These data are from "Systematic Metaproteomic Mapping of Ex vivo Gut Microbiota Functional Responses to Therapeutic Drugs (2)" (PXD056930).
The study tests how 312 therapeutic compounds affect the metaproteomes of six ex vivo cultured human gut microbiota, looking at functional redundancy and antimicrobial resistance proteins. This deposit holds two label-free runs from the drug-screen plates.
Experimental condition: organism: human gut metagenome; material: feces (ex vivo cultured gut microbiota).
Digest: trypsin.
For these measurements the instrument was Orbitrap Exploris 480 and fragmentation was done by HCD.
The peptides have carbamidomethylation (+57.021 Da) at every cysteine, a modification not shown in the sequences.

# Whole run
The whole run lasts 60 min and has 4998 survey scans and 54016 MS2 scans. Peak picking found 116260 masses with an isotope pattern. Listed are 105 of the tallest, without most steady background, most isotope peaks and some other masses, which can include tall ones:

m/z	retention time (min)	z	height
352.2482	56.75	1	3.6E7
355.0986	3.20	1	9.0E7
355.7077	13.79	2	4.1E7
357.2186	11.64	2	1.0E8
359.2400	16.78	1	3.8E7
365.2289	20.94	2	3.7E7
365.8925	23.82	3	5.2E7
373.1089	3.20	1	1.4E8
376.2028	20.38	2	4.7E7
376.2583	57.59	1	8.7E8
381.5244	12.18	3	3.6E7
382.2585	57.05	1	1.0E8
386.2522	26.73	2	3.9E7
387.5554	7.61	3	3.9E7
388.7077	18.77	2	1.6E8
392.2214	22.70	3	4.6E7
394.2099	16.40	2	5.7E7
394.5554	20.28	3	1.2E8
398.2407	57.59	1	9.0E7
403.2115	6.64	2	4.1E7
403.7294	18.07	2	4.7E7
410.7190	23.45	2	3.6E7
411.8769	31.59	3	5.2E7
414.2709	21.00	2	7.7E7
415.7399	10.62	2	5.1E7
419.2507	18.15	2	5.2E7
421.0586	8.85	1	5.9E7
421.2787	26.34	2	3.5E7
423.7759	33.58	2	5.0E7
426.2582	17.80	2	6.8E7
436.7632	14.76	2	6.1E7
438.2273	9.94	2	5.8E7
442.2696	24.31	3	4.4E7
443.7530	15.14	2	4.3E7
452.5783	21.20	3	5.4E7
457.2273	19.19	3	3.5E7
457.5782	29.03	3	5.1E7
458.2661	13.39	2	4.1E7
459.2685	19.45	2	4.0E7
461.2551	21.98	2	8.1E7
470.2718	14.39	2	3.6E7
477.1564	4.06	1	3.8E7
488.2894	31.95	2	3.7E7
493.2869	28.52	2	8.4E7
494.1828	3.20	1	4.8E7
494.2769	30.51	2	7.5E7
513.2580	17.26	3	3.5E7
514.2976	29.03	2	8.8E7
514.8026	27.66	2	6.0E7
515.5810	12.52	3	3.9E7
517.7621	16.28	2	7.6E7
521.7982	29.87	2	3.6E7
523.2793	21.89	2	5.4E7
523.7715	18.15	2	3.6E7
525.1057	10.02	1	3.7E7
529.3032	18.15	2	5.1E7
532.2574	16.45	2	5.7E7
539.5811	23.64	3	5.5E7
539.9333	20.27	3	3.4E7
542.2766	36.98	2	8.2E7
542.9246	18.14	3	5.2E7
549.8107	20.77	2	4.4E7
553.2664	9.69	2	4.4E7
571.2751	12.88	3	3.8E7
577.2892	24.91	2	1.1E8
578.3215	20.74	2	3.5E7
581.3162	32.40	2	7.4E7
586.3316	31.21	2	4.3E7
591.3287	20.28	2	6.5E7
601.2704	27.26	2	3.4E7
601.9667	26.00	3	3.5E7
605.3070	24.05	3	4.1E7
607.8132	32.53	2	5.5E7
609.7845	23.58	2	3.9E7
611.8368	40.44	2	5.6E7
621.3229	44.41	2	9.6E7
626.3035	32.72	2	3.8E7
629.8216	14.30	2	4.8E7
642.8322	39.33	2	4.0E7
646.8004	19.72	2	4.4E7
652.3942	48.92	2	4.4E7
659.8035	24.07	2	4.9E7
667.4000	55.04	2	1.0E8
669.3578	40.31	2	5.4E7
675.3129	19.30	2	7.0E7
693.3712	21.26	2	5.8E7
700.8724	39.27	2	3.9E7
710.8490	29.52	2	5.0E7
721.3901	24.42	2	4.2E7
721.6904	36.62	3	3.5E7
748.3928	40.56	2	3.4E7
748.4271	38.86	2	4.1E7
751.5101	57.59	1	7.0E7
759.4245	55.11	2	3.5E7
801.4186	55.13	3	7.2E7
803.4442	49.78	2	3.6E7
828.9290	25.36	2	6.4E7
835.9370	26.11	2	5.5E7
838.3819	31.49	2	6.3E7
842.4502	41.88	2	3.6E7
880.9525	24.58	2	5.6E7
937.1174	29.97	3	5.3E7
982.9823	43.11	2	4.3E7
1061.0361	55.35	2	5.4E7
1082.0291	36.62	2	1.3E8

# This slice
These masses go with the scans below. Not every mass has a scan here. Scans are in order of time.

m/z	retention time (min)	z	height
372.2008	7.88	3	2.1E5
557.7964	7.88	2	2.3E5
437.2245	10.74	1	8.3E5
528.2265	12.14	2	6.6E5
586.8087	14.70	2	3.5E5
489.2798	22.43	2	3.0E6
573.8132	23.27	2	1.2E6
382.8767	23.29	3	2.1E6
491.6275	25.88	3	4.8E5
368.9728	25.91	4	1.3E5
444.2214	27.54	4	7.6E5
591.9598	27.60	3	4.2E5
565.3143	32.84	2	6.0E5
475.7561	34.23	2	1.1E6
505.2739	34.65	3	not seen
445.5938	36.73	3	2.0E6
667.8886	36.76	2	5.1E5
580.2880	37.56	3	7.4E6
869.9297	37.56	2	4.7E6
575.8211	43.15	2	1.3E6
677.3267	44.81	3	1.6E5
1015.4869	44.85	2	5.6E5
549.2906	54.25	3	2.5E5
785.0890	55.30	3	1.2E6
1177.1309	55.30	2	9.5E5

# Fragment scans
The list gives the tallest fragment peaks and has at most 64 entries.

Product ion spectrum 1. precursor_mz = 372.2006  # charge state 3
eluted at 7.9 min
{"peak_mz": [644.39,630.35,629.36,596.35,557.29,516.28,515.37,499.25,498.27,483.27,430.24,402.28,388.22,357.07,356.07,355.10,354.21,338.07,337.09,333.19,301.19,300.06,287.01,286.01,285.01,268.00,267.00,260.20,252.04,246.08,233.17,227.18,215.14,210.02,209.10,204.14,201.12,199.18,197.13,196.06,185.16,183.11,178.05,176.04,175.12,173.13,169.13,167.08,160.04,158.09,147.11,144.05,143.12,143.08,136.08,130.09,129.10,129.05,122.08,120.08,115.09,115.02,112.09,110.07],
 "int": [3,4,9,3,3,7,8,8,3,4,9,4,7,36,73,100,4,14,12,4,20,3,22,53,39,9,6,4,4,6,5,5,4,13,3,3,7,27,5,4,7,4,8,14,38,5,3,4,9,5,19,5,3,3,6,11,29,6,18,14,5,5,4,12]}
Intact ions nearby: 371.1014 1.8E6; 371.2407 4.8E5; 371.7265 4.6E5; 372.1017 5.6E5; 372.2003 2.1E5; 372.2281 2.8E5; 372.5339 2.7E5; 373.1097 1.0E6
Proposed peptide: KAEIDQPGTR [90%]
Peak assignments:
Imm-R-NH3	112.09
y1-NH3	158.09
y1	175.12
b2-NH3	183.11
a3	301.19
y3	333.19
y4	430.24
b5	557.29

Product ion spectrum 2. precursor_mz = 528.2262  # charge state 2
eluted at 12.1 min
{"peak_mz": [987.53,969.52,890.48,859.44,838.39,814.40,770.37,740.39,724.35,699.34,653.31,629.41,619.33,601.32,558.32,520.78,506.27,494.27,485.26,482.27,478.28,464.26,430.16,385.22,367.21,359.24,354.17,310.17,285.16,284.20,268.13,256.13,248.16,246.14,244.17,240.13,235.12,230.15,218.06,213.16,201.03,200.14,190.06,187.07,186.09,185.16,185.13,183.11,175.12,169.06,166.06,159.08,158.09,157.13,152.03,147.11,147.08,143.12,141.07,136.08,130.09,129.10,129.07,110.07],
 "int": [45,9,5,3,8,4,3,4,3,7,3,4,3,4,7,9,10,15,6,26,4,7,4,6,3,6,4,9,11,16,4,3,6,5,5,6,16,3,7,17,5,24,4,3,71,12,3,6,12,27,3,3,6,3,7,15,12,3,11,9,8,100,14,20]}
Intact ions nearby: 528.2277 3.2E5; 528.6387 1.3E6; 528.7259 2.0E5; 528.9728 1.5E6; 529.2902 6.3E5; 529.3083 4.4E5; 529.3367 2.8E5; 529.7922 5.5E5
Proposed peptide: GCNADEVYK [90%]
Peak assignments:
y1-H2O	129.10
y1-NH3	130.09
Imm-Y	136.08
y1	147.11
a2	190.06
b2	218.06
y2	310.17
y5	653.31
y6	724.35
y7	838.39

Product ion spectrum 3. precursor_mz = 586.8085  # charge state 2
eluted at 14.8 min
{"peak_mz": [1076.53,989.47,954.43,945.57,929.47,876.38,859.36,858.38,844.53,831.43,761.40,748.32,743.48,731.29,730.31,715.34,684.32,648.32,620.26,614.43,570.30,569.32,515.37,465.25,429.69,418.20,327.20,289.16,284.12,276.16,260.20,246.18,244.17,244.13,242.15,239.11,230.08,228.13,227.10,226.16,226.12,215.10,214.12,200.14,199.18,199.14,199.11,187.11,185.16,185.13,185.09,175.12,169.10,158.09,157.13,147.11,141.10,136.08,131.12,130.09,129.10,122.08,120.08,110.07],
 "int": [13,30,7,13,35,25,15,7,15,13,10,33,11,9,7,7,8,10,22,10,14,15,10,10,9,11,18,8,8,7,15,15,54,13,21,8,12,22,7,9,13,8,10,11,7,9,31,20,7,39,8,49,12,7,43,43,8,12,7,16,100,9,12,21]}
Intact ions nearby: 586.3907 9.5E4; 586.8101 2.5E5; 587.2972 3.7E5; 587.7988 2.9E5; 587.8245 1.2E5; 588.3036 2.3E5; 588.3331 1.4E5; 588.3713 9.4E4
Proposed peptide: KDPALTADDVK [90%]
Peak assignments:
y1-H2O	129.10
y1-NH3	130.09
y1	147.11
b2-H2O	226.12
b2-NH3	227.10
b2	244.13
y2	246.18
y9 2+	465.25
y6	648.32
y7	761.40

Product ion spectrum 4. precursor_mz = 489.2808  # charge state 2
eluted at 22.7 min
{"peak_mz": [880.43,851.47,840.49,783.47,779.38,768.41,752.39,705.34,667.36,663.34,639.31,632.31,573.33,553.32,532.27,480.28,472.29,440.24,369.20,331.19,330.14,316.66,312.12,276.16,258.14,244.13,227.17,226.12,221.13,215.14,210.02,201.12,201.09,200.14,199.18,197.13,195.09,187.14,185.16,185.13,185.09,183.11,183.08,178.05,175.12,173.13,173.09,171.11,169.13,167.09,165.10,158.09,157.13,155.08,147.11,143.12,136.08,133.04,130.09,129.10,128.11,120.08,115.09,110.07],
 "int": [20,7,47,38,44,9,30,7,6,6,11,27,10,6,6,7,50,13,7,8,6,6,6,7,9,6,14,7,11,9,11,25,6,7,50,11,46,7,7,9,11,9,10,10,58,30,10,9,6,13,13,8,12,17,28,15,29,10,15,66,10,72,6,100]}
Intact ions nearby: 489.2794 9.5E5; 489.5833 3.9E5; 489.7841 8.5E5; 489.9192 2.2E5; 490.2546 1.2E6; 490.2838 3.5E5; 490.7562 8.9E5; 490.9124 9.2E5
Proposed peptide: HGPLALVDR [98%]
Peak assignments:
Imm-H	110.07
y1-NH3	158.09
a2	167.09
y1	175.12
b2	195.09
precursor-H2O 2+	480.28
y5	573.33
y7	783.47
y8	840.49
Another precursor seems to contribute: EAEAQGLTNLAGHR/3 at m/z 489.58, with b2 201.09, y3 369.20, y4 440.24, y6 667.36, y7 768.41

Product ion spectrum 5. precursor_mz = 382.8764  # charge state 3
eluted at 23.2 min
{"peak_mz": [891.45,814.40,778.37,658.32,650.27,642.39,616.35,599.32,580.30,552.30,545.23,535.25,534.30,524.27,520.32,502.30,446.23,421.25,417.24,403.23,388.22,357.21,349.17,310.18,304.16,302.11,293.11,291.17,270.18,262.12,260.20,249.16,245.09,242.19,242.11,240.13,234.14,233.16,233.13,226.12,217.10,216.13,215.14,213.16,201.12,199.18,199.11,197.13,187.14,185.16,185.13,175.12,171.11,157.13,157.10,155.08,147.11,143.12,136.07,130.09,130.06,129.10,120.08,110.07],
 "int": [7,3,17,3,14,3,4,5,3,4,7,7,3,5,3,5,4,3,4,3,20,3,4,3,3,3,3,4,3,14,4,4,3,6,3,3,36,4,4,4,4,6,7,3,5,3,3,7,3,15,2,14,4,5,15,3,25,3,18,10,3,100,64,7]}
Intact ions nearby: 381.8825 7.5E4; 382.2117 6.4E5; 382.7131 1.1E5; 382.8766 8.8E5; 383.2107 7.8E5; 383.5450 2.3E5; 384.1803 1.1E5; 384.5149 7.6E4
Proposed peptide: VGVIKDWDSK [99%]
Peak assignments:
a2	129.10
y1-NH3	130.09
y1	147.11
b2	157.10
internal VI-CO	185.16
internal VI	213.16
y2-H2O	216.13
y2	234.14
internal IK	242.19
internal GVI	270.18
internal DW	302.11
y3	349.17
internal IKD	357.21
y7 2+	446.23
y9 2+	524.27
y4	535.25
internal KDWD	545.23
y5	650.27
y6	778.37
y7	891.45

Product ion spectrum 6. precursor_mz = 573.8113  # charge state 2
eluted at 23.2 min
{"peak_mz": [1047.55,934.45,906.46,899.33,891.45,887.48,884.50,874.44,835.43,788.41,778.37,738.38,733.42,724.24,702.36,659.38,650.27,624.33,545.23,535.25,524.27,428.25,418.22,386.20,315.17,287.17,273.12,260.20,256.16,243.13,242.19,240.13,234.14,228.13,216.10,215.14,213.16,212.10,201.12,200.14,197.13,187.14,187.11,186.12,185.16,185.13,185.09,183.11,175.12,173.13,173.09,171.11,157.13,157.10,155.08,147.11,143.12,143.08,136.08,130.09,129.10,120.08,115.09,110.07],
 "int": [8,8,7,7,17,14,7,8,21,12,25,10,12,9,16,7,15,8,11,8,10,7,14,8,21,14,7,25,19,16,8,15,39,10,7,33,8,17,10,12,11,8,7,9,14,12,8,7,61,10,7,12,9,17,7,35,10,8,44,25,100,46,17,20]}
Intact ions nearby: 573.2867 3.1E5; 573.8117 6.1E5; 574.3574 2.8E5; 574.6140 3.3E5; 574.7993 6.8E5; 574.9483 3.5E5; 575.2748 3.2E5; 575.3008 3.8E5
The same neutral mass as scan 5, in a different charge state and at about the same time. The peaks in common include scan 5's b2, y1, y2, y4, y5, y6, y7 and y9 2+.
Proposed peptide: VGVIKDWDSK [99%]
Peak assignments:
a2	129.10
y1-NH3	130.09
y1	147.11
b2	157.10
y2	234.14
b3	256.16
y9 2+	524.27
y4	535.25
internal KDWD	545.23
y5	650.27
y6	778.37
y7	891.45
y9	1047.55

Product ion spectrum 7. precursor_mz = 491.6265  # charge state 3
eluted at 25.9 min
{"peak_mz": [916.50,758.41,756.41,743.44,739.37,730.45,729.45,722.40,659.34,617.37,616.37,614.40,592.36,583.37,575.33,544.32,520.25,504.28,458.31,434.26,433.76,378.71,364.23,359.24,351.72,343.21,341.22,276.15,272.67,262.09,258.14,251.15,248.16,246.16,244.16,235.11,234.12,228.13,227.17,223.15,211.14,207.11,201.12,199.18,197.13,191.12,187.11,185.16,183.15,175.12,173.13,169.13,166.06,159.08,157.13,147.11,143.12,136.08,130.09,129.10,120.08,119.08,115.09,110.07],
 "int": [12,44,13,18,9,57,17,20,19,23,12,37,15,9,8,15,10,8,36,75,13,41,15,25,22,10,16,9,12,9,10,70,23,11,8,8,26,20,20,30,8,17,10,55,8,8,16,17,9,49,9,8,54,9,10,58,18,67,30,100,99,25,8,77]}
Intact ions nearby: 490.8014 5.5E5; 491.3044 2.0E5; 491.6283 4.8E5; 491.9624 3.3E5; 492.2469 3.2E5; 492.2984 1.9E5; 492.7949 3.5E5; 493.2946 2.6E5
Proposed peptide: KRVQAFEGVVIAR [99%]
Peak assignments:
Imm-F	120.08
y1	175.12
y2	246.16
b4-NH3 2+	248.16
y3	359.24
y4	458.31
b5	583.37
y6	614.40
y7	743.44
b8	916.50

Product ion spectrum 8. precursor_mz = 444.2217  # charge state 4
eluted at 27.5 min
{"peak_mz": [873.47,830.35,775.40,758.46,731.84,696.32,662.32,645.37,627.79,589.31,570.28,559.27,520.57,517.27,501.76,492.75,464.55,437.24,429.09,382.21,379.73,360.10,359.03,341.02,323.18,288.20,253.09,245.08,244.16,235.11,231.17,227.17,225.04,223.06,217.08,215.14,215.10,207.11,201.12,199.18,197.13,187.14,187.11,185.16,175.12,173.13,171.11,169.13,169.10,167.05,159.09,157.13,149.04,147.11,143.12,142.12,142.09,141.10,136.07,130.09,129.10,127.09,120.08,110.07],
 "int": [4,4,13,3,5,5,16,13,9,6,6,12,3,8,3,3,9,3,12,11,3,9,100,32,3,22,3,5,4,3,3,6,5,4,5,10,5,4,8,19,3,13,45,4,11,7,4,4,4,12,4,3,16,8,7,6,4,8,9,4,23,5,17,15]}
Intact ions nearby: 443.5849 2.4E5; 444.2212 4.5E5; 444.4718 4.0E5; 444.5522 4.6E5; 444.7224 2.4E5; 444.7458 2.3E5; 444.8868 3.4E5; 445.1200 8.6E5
Proposed peptide: ITPAHDFNDFEVGRR [99%]
Peak assignments:
Imm-H	110.07
Imm-F	120.08
y3 3+	130.09
y1	175.12
a2	187.14
b2-H2O	197.13
b2	215.14
y4 2+	244.16
y6 2+	382.21
y11 3+	464.55
y9 2+	570.28
y10 2+	627.79
y11 2+	696.32
y12 2+	731.84

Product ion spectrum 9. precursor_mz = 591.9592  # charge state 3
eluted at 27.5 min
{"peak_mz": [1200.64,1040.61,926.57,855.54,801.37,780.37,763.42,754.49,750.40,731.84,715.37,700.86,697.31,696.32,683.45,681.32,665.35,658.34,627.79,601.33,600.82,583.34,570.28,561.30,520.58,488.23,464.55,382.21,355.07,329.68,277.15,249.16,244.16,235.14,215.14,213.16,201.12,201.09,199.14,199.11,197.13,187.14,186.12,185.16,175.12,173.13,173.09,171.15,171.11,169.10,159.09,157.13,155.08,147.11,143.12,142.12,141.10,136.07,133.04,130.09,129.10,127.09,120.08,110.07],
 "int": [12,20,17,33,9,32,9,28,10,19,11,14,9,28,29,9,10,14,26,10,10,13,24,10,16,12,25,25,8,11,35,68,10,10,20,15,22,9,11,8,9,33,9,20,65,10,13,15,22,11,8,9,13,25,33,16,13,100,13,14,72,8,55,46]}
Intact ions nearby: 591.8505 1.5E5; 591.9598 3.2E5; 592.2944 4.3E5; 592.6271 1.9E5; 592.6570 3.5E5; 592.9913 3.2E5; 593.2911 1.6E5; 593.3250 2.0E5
The same neutral mass as scan 8, at another charge and at about the same time. The peaks in common include that scan's b2, y1, y4 2+, y6 2+, y9 2+, y10 2+, y11 2+ and y12 2+.
Proposed peptide: ITPAHDFNDFEVGRR [99%]
Peak assignments:
Imm-H	110.07
Imm-F	120.08
y1	175.12
a2	187.14
b2-H2O	197.13
b2	215.14
y4 2+	244.16
y6 2+	382.21
y8-NH3 2+	488.23
y13 3+	520.58
y9 2+	570.28
y10 2+	627.79
y11 2+	696.32
y12 2+	731.84
y6	763.42
y13 2+	780.37

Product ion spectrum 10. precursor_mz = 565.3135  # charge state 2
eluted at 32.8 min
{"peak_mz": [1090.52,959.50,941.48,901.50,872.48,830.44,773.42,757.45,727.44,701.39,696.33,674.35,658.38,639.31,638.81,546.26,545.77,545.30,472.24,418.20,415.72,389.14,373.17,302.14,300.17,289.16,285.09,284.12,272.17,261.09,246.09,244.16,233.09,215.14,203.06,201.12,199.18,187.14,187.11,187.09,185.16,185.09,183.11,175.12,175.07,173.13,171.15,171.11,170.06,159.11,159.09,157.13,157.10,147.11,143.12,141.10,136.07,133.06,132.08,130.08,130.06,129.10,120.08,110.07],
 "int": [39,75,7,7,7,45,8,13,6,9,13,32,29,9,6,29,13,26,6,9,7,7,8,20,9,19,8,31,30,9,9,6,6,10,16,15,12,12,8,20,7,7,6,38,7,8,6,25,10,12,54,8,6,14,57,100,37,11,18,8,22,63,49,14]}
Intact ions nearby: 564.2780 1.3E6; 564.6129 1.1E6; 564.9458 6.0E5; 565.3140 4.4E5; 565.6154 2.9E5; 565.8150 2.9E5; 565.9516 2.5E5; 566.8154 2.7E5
Proposed peptide: AVSDVLGIAER [99%]
Peak assignments:
a2	143.12
b2	171.11
y1	175.12
b4	373.17
y5	545.30
y6	658.38
y7	757.45
y8	872.48
Another precursor seems to contribute: LWDSVMEGVKQENR/3 at m/z 564.28, with y2 289.16, b2 300.17, y3 418.20, y4 546.26, y5 674.35, y6 773.42, y7 830.44, y9 1090.52

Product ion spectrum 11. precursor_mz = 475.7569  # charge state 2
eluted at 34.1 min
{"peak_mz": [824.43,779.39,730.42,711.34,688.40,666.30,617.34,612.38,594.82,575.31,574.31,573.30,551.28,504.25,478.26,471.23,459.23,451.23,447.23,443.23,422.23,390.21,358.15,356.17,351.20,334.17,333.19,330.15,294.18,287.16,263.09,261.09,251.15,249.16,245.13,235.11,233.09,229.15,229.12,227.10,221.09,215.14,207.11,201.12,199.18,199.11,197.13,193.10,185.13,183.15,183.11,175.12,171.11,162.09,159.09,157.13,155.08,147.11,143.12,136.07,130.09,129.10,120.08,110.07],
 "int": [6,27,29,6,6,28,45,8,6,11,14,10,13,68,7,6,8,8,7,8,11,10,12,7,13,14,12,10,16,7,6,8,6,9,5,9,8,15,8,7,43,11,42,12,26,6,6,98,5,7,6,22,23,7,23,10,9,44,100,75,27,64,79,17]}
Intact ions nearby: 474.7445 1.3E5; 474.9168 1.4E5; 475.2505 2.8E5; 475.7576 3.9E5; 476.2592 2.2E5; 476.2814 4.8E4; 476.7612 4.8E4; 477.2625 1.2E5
Proposed peptide: GYLIGGGWK [99%]
Peak assignments:
y1-H2O	129.10
y1-NH3	130.09
Imm-Y	136.07
y1	147.11
Imm-W	159.09
a2	193.10
b2	221.09
y2	333.19
b3	334.17
y3	390.21
y4	447.23
y5	504.25
y6	617.34
y7	730.42

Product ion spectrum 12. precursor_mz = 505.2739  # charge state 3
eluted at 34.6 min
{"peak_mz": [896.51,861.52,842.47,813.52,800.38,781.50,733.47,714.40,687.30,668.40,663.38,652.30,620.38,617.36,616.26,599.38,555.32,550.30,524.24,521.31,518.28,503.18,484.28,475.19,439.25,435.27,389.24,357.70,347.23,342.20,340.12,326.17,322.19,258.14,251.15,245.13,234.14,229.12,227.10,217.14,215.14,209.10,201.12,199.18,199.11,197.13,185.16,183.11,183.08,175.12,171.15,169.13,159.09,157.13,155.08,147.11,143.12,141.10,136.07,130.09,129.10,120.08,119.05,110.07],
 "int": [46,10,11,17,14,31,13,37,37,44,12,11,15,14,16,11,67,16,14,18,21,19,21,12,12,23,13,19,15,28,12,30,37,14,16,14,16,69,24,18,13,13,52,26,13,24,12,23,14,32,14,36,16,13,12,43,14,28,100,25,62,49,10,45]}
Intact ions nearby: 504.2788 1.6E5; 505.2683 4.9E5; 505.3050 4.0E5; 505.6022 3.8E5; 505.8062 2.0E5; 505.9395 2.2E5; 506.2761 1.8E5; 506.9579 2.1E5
Proposed peptide: YSDHIALPVEIEK [85%]
Peak assignments:
Imm-H	110.07
y1-H2O	129.10
y1-NH3	130.09
Imm-Y	136.07
y1	147.11
y2-H2O	258.14
internal HIA	322.19
internal PVE	326.17
internal SDH	340.12
internal VEI	342.20
y6 2+	357.70
y3	389.24
internal HIAL	435.27
internal LPVE	439.25
a4	475.19
b4	503.18
y4	518.28
b5	616.26
b6	687.30
y6	714.40
b7	800.38

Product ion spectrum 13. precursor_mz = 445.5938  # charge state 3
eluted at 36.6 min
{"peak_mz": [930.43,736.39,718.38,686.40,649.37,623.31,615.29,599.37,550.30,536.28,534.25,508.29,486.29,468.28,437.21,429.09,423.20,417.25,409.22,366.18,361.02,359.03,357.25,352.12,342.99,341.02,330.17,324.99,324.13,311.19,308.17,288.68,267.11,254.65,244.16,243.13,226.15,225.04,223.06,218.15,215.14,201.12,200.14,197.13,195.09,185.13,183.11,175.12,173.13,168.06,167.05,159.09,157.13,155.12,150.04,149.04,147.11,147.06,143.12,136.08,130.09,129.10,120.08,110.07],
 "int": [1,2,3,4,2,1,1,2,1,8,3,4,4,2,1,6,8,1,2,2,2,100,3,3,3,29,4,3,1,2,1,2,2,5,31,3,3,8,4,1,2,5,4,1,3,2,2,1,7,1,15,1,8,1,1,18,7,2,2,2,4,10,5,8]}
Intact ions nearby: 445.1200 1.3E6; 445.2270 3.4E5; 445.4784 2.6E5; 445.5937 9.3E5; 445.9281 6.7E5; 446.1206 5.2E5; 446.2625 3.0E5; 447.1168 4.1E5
Proposed peptide: VEHGILSIEIPK [99%]
Peak assignments:
Imm-H	110.07
y1-H2O	129.10
y1-NH3	130.09
y1	147.11
a2	201.12
y2-H2O	226.15
y2	244.16
internal HGI	308.17
internal EHG	324.13
internal SIE	330.17
y3	357.25
b3	366.18
b4	423.20
internal EHGI	437.21
y4-H2O	468.28
y4	486.29
a5	508.29
b5	536.28
y5	599.37
b6	649.37
y6	686.40
b7-H2O	718.38
b7	736.39

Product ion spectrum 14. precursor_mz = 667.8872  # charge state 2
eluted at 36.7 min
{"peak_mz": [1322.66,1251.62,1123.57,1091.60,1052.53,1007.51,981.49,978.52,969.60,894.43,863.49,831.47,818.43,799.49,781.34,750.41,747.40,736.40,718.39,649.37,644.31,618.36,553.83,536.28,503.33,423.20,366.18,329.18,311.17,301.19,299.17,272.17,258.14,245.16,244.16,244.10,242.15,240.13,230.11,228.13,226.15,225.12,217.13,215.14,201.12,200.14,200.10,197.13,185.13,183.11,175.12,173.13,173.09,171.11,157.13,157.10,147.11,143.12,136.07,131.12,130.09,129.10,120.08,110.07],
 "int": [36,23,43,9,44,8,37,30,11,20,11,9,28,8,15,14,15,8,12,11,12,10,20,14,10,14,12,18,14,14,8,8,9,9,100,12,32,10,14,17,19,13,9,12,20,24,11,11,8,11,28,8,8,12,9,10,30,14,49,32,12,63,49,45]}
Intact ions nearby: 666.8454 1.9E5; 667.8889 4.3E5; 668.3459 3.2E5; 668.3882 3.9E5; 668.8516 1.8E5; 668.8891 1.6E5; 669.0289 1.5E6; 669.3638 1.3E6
The same neutral mass as scan 13, at another charge and at about the same time. The peaks in common include scan 13's b3, b4, b5, b6, b7, y1 and y2.
Proposed peptide: VEHGILSIEIPK [99%]
Peak assignments:
Imm-H	110.07
y1-H2O	129.10
y1-NH3	130.09
y1	147.11
a2	201.12
y2-H2O	226.15
y2	244.16
b3	366.18
b4	423.20
b5	536.28
y10 2+	553.83
y11 2+	618.36
b6	649.37
b7-H2O	718.39
b7	736.40
y7	799.49
b8-H2O	831.47
y9	969.60
b9	978.52
b10	1091.60
Another precursor seems to contribute: GVTAIITMTESGR/2 at m/z 668.35, with b2 157.10, y1 175.12, b3 258.14, b4 329.18, y7 781.34, y8 894.43

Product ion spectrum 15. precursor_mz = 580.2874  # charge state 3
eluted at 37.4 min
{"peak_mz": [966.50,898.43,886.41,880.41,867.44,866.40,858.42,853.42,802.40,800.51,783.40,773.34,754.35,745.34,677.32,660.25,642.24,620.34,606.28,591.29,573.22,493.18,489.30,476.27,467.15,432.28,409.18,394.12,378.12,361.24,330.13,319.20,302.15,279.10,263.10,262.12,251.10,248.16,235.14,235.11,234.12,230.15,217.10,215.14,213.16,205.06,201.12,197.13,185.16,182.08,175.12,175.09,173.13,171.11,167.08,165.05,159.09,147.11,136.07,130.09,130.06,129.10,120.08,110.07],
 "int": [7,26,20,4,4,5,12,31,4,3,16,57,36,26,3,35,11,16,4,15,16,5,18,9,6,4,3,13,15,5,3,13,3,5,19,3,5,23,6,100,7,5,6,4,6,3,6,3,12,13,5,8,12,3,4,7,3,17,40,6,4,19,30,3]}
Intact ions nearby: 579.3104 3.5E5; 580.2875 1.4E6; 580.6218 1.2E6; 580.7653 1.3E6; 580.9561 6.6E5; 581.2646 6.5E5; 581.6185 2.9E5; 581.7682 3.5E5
Proposed peptide: DRGEDSLIVYDDLTK [99%]
Peak assignments:
y1-H2O	129.10
y1-NH3	130.09
Imm-Y	136.07
y1	147.11
y2-H2O	230.15
y2	248.16
y3	361.24
internal YDD	394.12
y4	476.27
b5	573.22
y5	591.29
b6-H2O	642.24
b6	660.25
a7	745.34
y6	754.35
b7	773.34
y7	853.42
a8	858.42
b8	886.41
y8	966.50
Another precursor seems to contribute: DFDYMGLATK/2 at m/z 580.77, with b2 263.10, y3 319.20, b3 378.12, y4 432.28, y5 489.30, y6 620.34, y7 783.40, y8 898.43

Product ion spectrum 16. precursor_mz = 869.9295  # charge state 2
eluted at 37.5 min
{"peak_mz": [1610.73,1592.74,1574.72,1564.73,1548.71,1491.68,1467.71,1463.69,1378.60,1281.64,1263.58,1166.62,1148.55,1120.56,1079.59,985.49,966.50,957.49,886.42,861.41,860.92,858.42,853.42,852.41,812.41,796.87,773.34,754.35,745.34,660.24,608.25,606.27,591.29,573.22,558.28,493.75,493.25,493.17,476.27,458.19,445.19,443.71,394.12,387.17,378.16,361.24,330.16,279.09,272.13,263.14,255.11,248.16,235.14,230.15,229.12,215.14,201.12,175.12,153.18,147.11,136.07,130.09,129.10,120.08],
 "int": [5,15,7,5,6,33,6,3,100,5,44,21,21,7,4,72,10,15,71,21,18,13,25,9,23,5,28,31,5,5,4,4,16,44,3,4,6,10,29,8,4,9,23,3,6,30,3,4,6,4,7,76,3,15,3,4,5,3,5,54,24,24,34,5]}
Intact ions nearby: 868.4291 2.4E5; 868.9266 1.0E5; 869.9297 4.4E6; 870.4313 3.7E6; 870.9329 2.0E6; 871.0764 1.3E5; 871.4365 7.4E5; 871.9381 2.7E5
The same neutral mass as scan 15, in a different charge state and at about the same time. The peaks in common include scan 15's y1, y2, y3, y4, y5, y6, y7 and y8.
Proposed peptide: DRGEDSLIVYDDLTK [99%]
Peak assignments:
y1-H2O	129.10
y1-NH3	130.09
Imm-Y	136.07
y1	147.11
internal SL	201.12
internal LT	215.14
internal DL	229.12
y2-H2O	230.15
internal VY-CO	235.14
y2	248.16
b2-NH3	255.11
internal VY	263.14
b2	272.13
internal YD	279.09
internal DLT	330.16
y3	361.24
b7-H2O 2+	378.16
b7 2+	387.17
internal YDD	394.12
b8 2+	443.71
internal EDSL	445.19
b4	458.19
y4	476.27
b5	573.22
y5	591.29
a7	745.34
y6	754.35
b7	773.34
b14 2+	796.87
y14 2+	812.41
y7	853.42
a8	858.42
precursor-H2O 2+	860.92
precursor-NH3 2+	861.41
b8	886.42
a9	957.49
y8	966.50
b9	985.49
y9	1079.59
a10	1120.56
b10	1148.55
y10	1166.62
b11	1263.58
y11	1281.64
b12	1378.60
a13	1463.69
y13	1467.71
b13	1491.68
a14	1564.73
b14-H2O	1574.72
b14	1592.74

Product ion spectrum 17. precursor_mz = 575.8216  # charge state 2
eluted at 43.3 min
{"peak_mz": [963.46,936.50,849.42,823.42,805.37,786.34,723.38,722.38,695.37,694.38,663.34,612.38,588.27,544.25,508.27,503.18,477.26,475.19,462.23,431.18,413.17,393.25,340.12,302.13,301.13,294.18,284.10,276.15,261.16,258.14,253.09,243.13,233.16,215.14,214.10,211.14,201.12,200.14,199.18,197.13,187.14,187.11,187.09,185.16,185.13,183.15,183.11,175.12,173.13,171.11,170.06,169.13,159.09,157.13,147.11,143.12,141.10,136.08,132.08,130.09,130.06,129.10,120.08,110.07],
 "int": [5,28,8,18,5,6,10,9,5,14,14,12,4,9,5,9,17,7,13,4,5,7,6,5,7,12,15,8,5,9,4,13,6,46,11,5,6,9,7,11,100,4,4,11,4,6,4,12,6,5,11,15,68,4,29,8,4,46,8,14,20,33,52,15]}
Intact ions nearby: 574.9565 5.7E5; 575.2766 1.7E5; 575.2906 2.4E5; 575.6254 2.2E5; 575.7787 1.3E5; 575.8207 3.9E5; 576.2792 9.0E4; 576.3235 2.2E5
Proposed peptide: TLLESVDVFK [99%]
Peak assignments:
Imm-F	120.08
y1-H2O	129.10
y1-NH3	130.09
y1	147.11
a2	187.14
b2-H2O	197.13
b2	215.14
y2	294.18
internal SVD	302.13
y3	393.25
internal ESVD	431.18
y4	508.27
y6	694.38
y7	823.42
y8	936.50
Another precursor seems to contribute: WNWWGSSVK/2 at m/z 575.28, with y5 477.26, y6 663.34, y7 849.42, y8 963.46

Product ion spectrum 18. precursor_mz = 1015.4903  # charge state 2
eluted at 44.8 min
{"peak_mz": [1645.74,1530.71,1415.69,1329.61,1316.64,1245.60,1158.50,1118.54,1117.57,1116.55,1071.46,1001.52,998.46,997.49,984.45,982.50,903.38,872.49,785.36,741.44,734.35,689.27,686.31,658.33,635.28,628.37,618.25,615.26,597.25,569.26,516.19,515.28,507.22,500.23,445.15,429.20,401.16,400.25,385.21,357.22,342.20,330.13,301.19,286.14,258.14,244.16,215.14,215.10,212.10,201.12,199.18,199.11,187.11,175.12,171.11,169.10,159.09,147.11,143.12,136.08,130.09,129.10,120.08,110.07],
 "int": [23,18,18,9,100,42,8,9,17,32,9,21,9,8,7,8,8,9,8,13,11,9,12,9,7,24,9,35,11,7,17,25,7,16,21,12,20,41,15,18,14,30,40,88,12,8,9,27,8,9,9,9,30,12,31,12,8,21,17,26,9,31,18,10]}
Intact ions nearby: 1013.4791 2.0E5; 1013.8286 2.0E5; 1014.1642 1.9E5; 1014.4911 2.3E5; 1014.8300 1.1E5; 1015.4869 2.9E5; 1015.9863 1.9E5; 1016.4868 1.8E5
Proposed peptide: VADVDDVAEDEMILDVGPK [99%]
Peak assignments:
y1-H2O	129.10
y1-NH3	130.09
a2	143.12
y1	147.11
b2	171.11
internal DV-CO	187.11
internal DV	215.10
y2	244.16
a3	258.14
b3	286.14
y3	301.19
internal DVD	330.13
internal ILD	342.20
b4	385.21
y4	400.25
internal VDDV	429.20
internal DVDD	445.15
b5	500.23
y5	515.28
b6-H2O	597.25
b6	615.26
y6	628.37
y7	741.44
b8	785.36
y8	872.49
y9	1001.52
y10	1116.55
y11	1245.60
y12	1316.64
y13	1415.69
y14	1530.71
y15	1645.74

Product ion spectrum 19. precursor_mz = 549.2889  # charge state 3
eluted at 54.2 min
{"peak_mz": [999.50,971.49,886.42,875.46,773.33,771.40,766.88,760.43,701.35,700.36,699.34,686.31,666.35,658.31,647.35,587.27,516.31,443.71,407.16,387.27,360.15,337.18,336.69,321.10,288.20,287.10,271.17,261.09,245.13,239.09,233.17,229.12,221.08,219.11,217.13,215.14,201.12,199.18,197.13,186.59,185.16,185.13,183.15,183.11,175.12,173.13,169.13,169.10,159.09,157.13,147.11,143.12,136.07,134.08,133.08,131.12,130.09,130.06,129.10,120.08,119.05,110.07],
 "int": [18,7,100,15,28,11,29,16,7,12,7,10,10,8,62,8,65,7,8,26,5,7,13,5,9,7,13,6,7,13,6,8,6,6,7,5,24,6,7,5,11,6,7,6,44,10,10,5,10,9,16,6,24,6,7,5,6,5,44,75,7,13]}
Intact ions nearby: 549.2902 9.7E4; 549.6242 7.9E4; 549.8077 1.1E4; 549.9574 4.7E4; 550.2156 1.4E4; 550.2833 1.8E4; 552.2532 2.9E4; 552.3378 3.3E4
Proposed peptide: ISDRDIADLMEVLR [99%]
Peak assignments:
internal IA-CO	157.13
a2	173.13
y1	175.12
b2-H2O	183.11
internal IA	185.13
b2	201.12
internal LM-CO	217.13
internal DI	229.12
internal LM	245.13
internal ME	261.09
y2-NH3	271.17
y2	288.20
internal DLM	360.15
y3	387.27
b8 2+	443.71
y4	516.31
b5	587.27
y5	647.35
b6	700.36
y6	760.43
y13 2+	766.88
b7	771.40
y7	875.46
b8	886.42
b9	999.50

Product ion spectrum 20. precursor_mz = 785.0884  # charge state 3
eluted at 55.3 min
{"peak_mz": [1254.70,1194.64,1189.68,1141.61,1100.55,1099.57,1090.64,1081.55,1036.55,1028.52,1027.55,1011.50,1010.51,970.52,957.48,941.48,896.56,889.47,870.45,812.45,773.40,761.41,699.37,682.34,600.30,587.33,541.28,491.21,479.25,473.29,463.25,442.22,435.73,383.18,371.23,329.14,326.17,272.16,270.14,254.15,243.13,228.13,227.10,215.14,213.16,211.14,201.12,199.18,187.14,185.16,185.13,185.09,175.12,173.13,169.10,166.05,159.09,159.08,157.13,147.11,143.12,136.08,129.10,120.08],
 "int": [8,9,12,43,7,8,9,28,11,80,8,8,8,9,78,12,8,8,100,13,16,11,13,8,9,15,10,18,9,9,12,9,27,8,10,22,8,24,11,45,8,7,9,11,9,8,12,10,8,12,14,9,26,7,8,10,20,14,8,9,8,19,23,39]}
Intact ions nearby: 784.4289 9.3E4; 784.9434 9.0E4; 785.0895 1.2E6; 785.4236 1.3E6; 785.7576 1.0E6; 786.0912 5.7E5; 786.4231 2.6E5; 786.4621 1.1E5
Proposed peptide: ASLVNDVIEGTIIASPWNNLAR [99%]
Peak assignments:
internal IA-CO	157.13
b2	159.08
Imm-W	159.09
internal SL-CO	173.13
y1	175.12
internal SP	185.09
internal IA	185.13
internal LV-CO	185.16
internal TI-CO	187.14
internal SL	201.12
internal LV	213.16
internal TI	215.14
internal NL	228.13
internal IE	243.13
b3-H2O	254.15
b3	272.16
internal VND	329.14
b4	371.23
y7 2+	435.73
y4	473.29
y8 2+	479.25
y5	587.33
b6	600.30
b7-NH3	682.34
b7	699.37
y21 3+	761.41
y6	773.40
b8	812.45
y7	870.45
b9	941.48
y8	957.48
y9-H2O	1010.51
y9-NH3	1011.50
y9	1028.52
b11-H2O	1081.55
b11	1099.57
y10	1141.61
b12-H2O	1194.64
y11	1254.70

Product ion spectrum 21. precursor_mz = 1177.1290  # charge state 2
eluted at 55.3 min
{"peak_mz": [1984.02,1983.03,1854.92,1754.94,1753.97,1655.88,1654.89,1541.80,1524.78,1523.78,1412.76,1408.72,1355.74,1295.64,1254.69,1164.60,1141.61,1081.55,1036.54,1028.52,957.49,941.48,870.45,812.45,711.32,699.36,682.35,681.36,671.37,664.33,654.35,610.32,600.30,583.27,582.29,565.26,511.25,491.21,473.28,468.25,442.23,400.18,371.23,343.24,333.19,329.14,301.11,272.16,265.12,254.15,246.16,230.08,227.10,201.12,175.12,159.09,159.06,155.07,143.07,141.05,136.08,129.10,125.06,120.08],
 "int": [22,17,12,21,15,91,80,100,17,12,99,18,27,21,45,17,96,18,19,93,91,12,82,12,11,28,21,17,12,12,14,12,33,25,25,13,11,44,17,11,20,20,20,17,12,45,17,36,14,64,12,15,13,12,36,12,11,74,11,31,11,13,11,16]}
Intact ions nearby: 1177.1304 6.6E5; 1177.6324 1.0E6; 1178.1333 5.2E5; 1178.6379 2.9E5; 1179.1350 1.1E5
Same neutral mass as scan 20, at another charge and at about the same time. Shared peaks include that scan's b9, y1, y4, y7, y8, y9, y10 and y11.
Proposed peptide: ASLVNDVIEGTIIASPWNNLAR [99%]
Peak assignments:
Imm-W	159.09
y1	175.12
internal SL	201.12
internal ND	230.08
y2	246.16
b3-H2O	254.15
b3	272.16
internal VND	329.14
a4	343.24
b4	371.23
internal LVND	442.23
b5-NH3	468.25
y4	473.28
b6-H2O	582.29
b6-NH3	583.27
b6	600.30
a7	671.37
b7-H2O	681.36
b7-NH3	682.35
b7	699.36
b8	812.45
y7	870.45
b9	941.48
y8	957.49
y9	1028.52
b11-H2O	1081.55
y10	1141.61
y11	1254.69
y12	1355.74
y13	1412.76
y14-H2O	1523.78
y14-NH3	1524.78
y14	1541.80
y15	1654.89
y18	1983.03
y18 13C	1984.02

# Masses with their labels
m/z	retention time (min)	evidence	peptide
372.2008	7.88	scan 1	KAEIDQPGTR
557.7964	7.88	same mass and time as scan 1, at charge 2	KAEIDQPGTR
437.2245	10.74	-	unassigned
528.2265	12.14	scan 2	GCNADEVYK
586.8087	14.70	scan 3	KDPALTADDVK
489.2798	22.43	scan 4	HGPLALVDR
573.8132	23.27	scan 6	VGVIKDWDSK
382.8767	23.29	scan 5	VGVIKDWDSK
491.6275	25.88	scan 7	KRVQAFEGVVIAR
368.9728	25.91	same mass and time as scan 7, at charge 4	KRVQAFEGVVIAR
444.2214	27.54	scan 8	ITPAHDFNDFEVGRR
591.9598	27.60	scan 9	ITPAHDFNDFEVGRR
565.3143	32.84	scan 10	AVSDVLGIAER
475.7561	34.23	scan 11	GYLIGGGWK
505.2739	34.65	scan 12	YSDHIALPVEIEK
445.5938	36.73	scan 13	VEHGILSIEIPK
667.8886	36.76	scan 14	VEHGILSIEIPK
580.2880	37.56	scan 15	DRGEDSLIVYDDLTK
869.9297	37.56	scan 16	DRGEDSLIVYDDLTK
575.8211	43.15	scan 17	TLLESVDVFK
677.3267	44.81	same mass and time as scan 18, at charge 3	VADVDDVAEDEMILDVGPK
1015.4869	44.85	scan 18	VADVDDVAEDEMILDVGPK
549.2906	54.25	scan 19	ISDRDIADLMEVLR
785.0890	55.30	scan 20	ASLVNDVIEGTIIASPWNNLAR
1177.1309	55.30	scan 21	ASLVNDVIEGTIIASPWNNLAR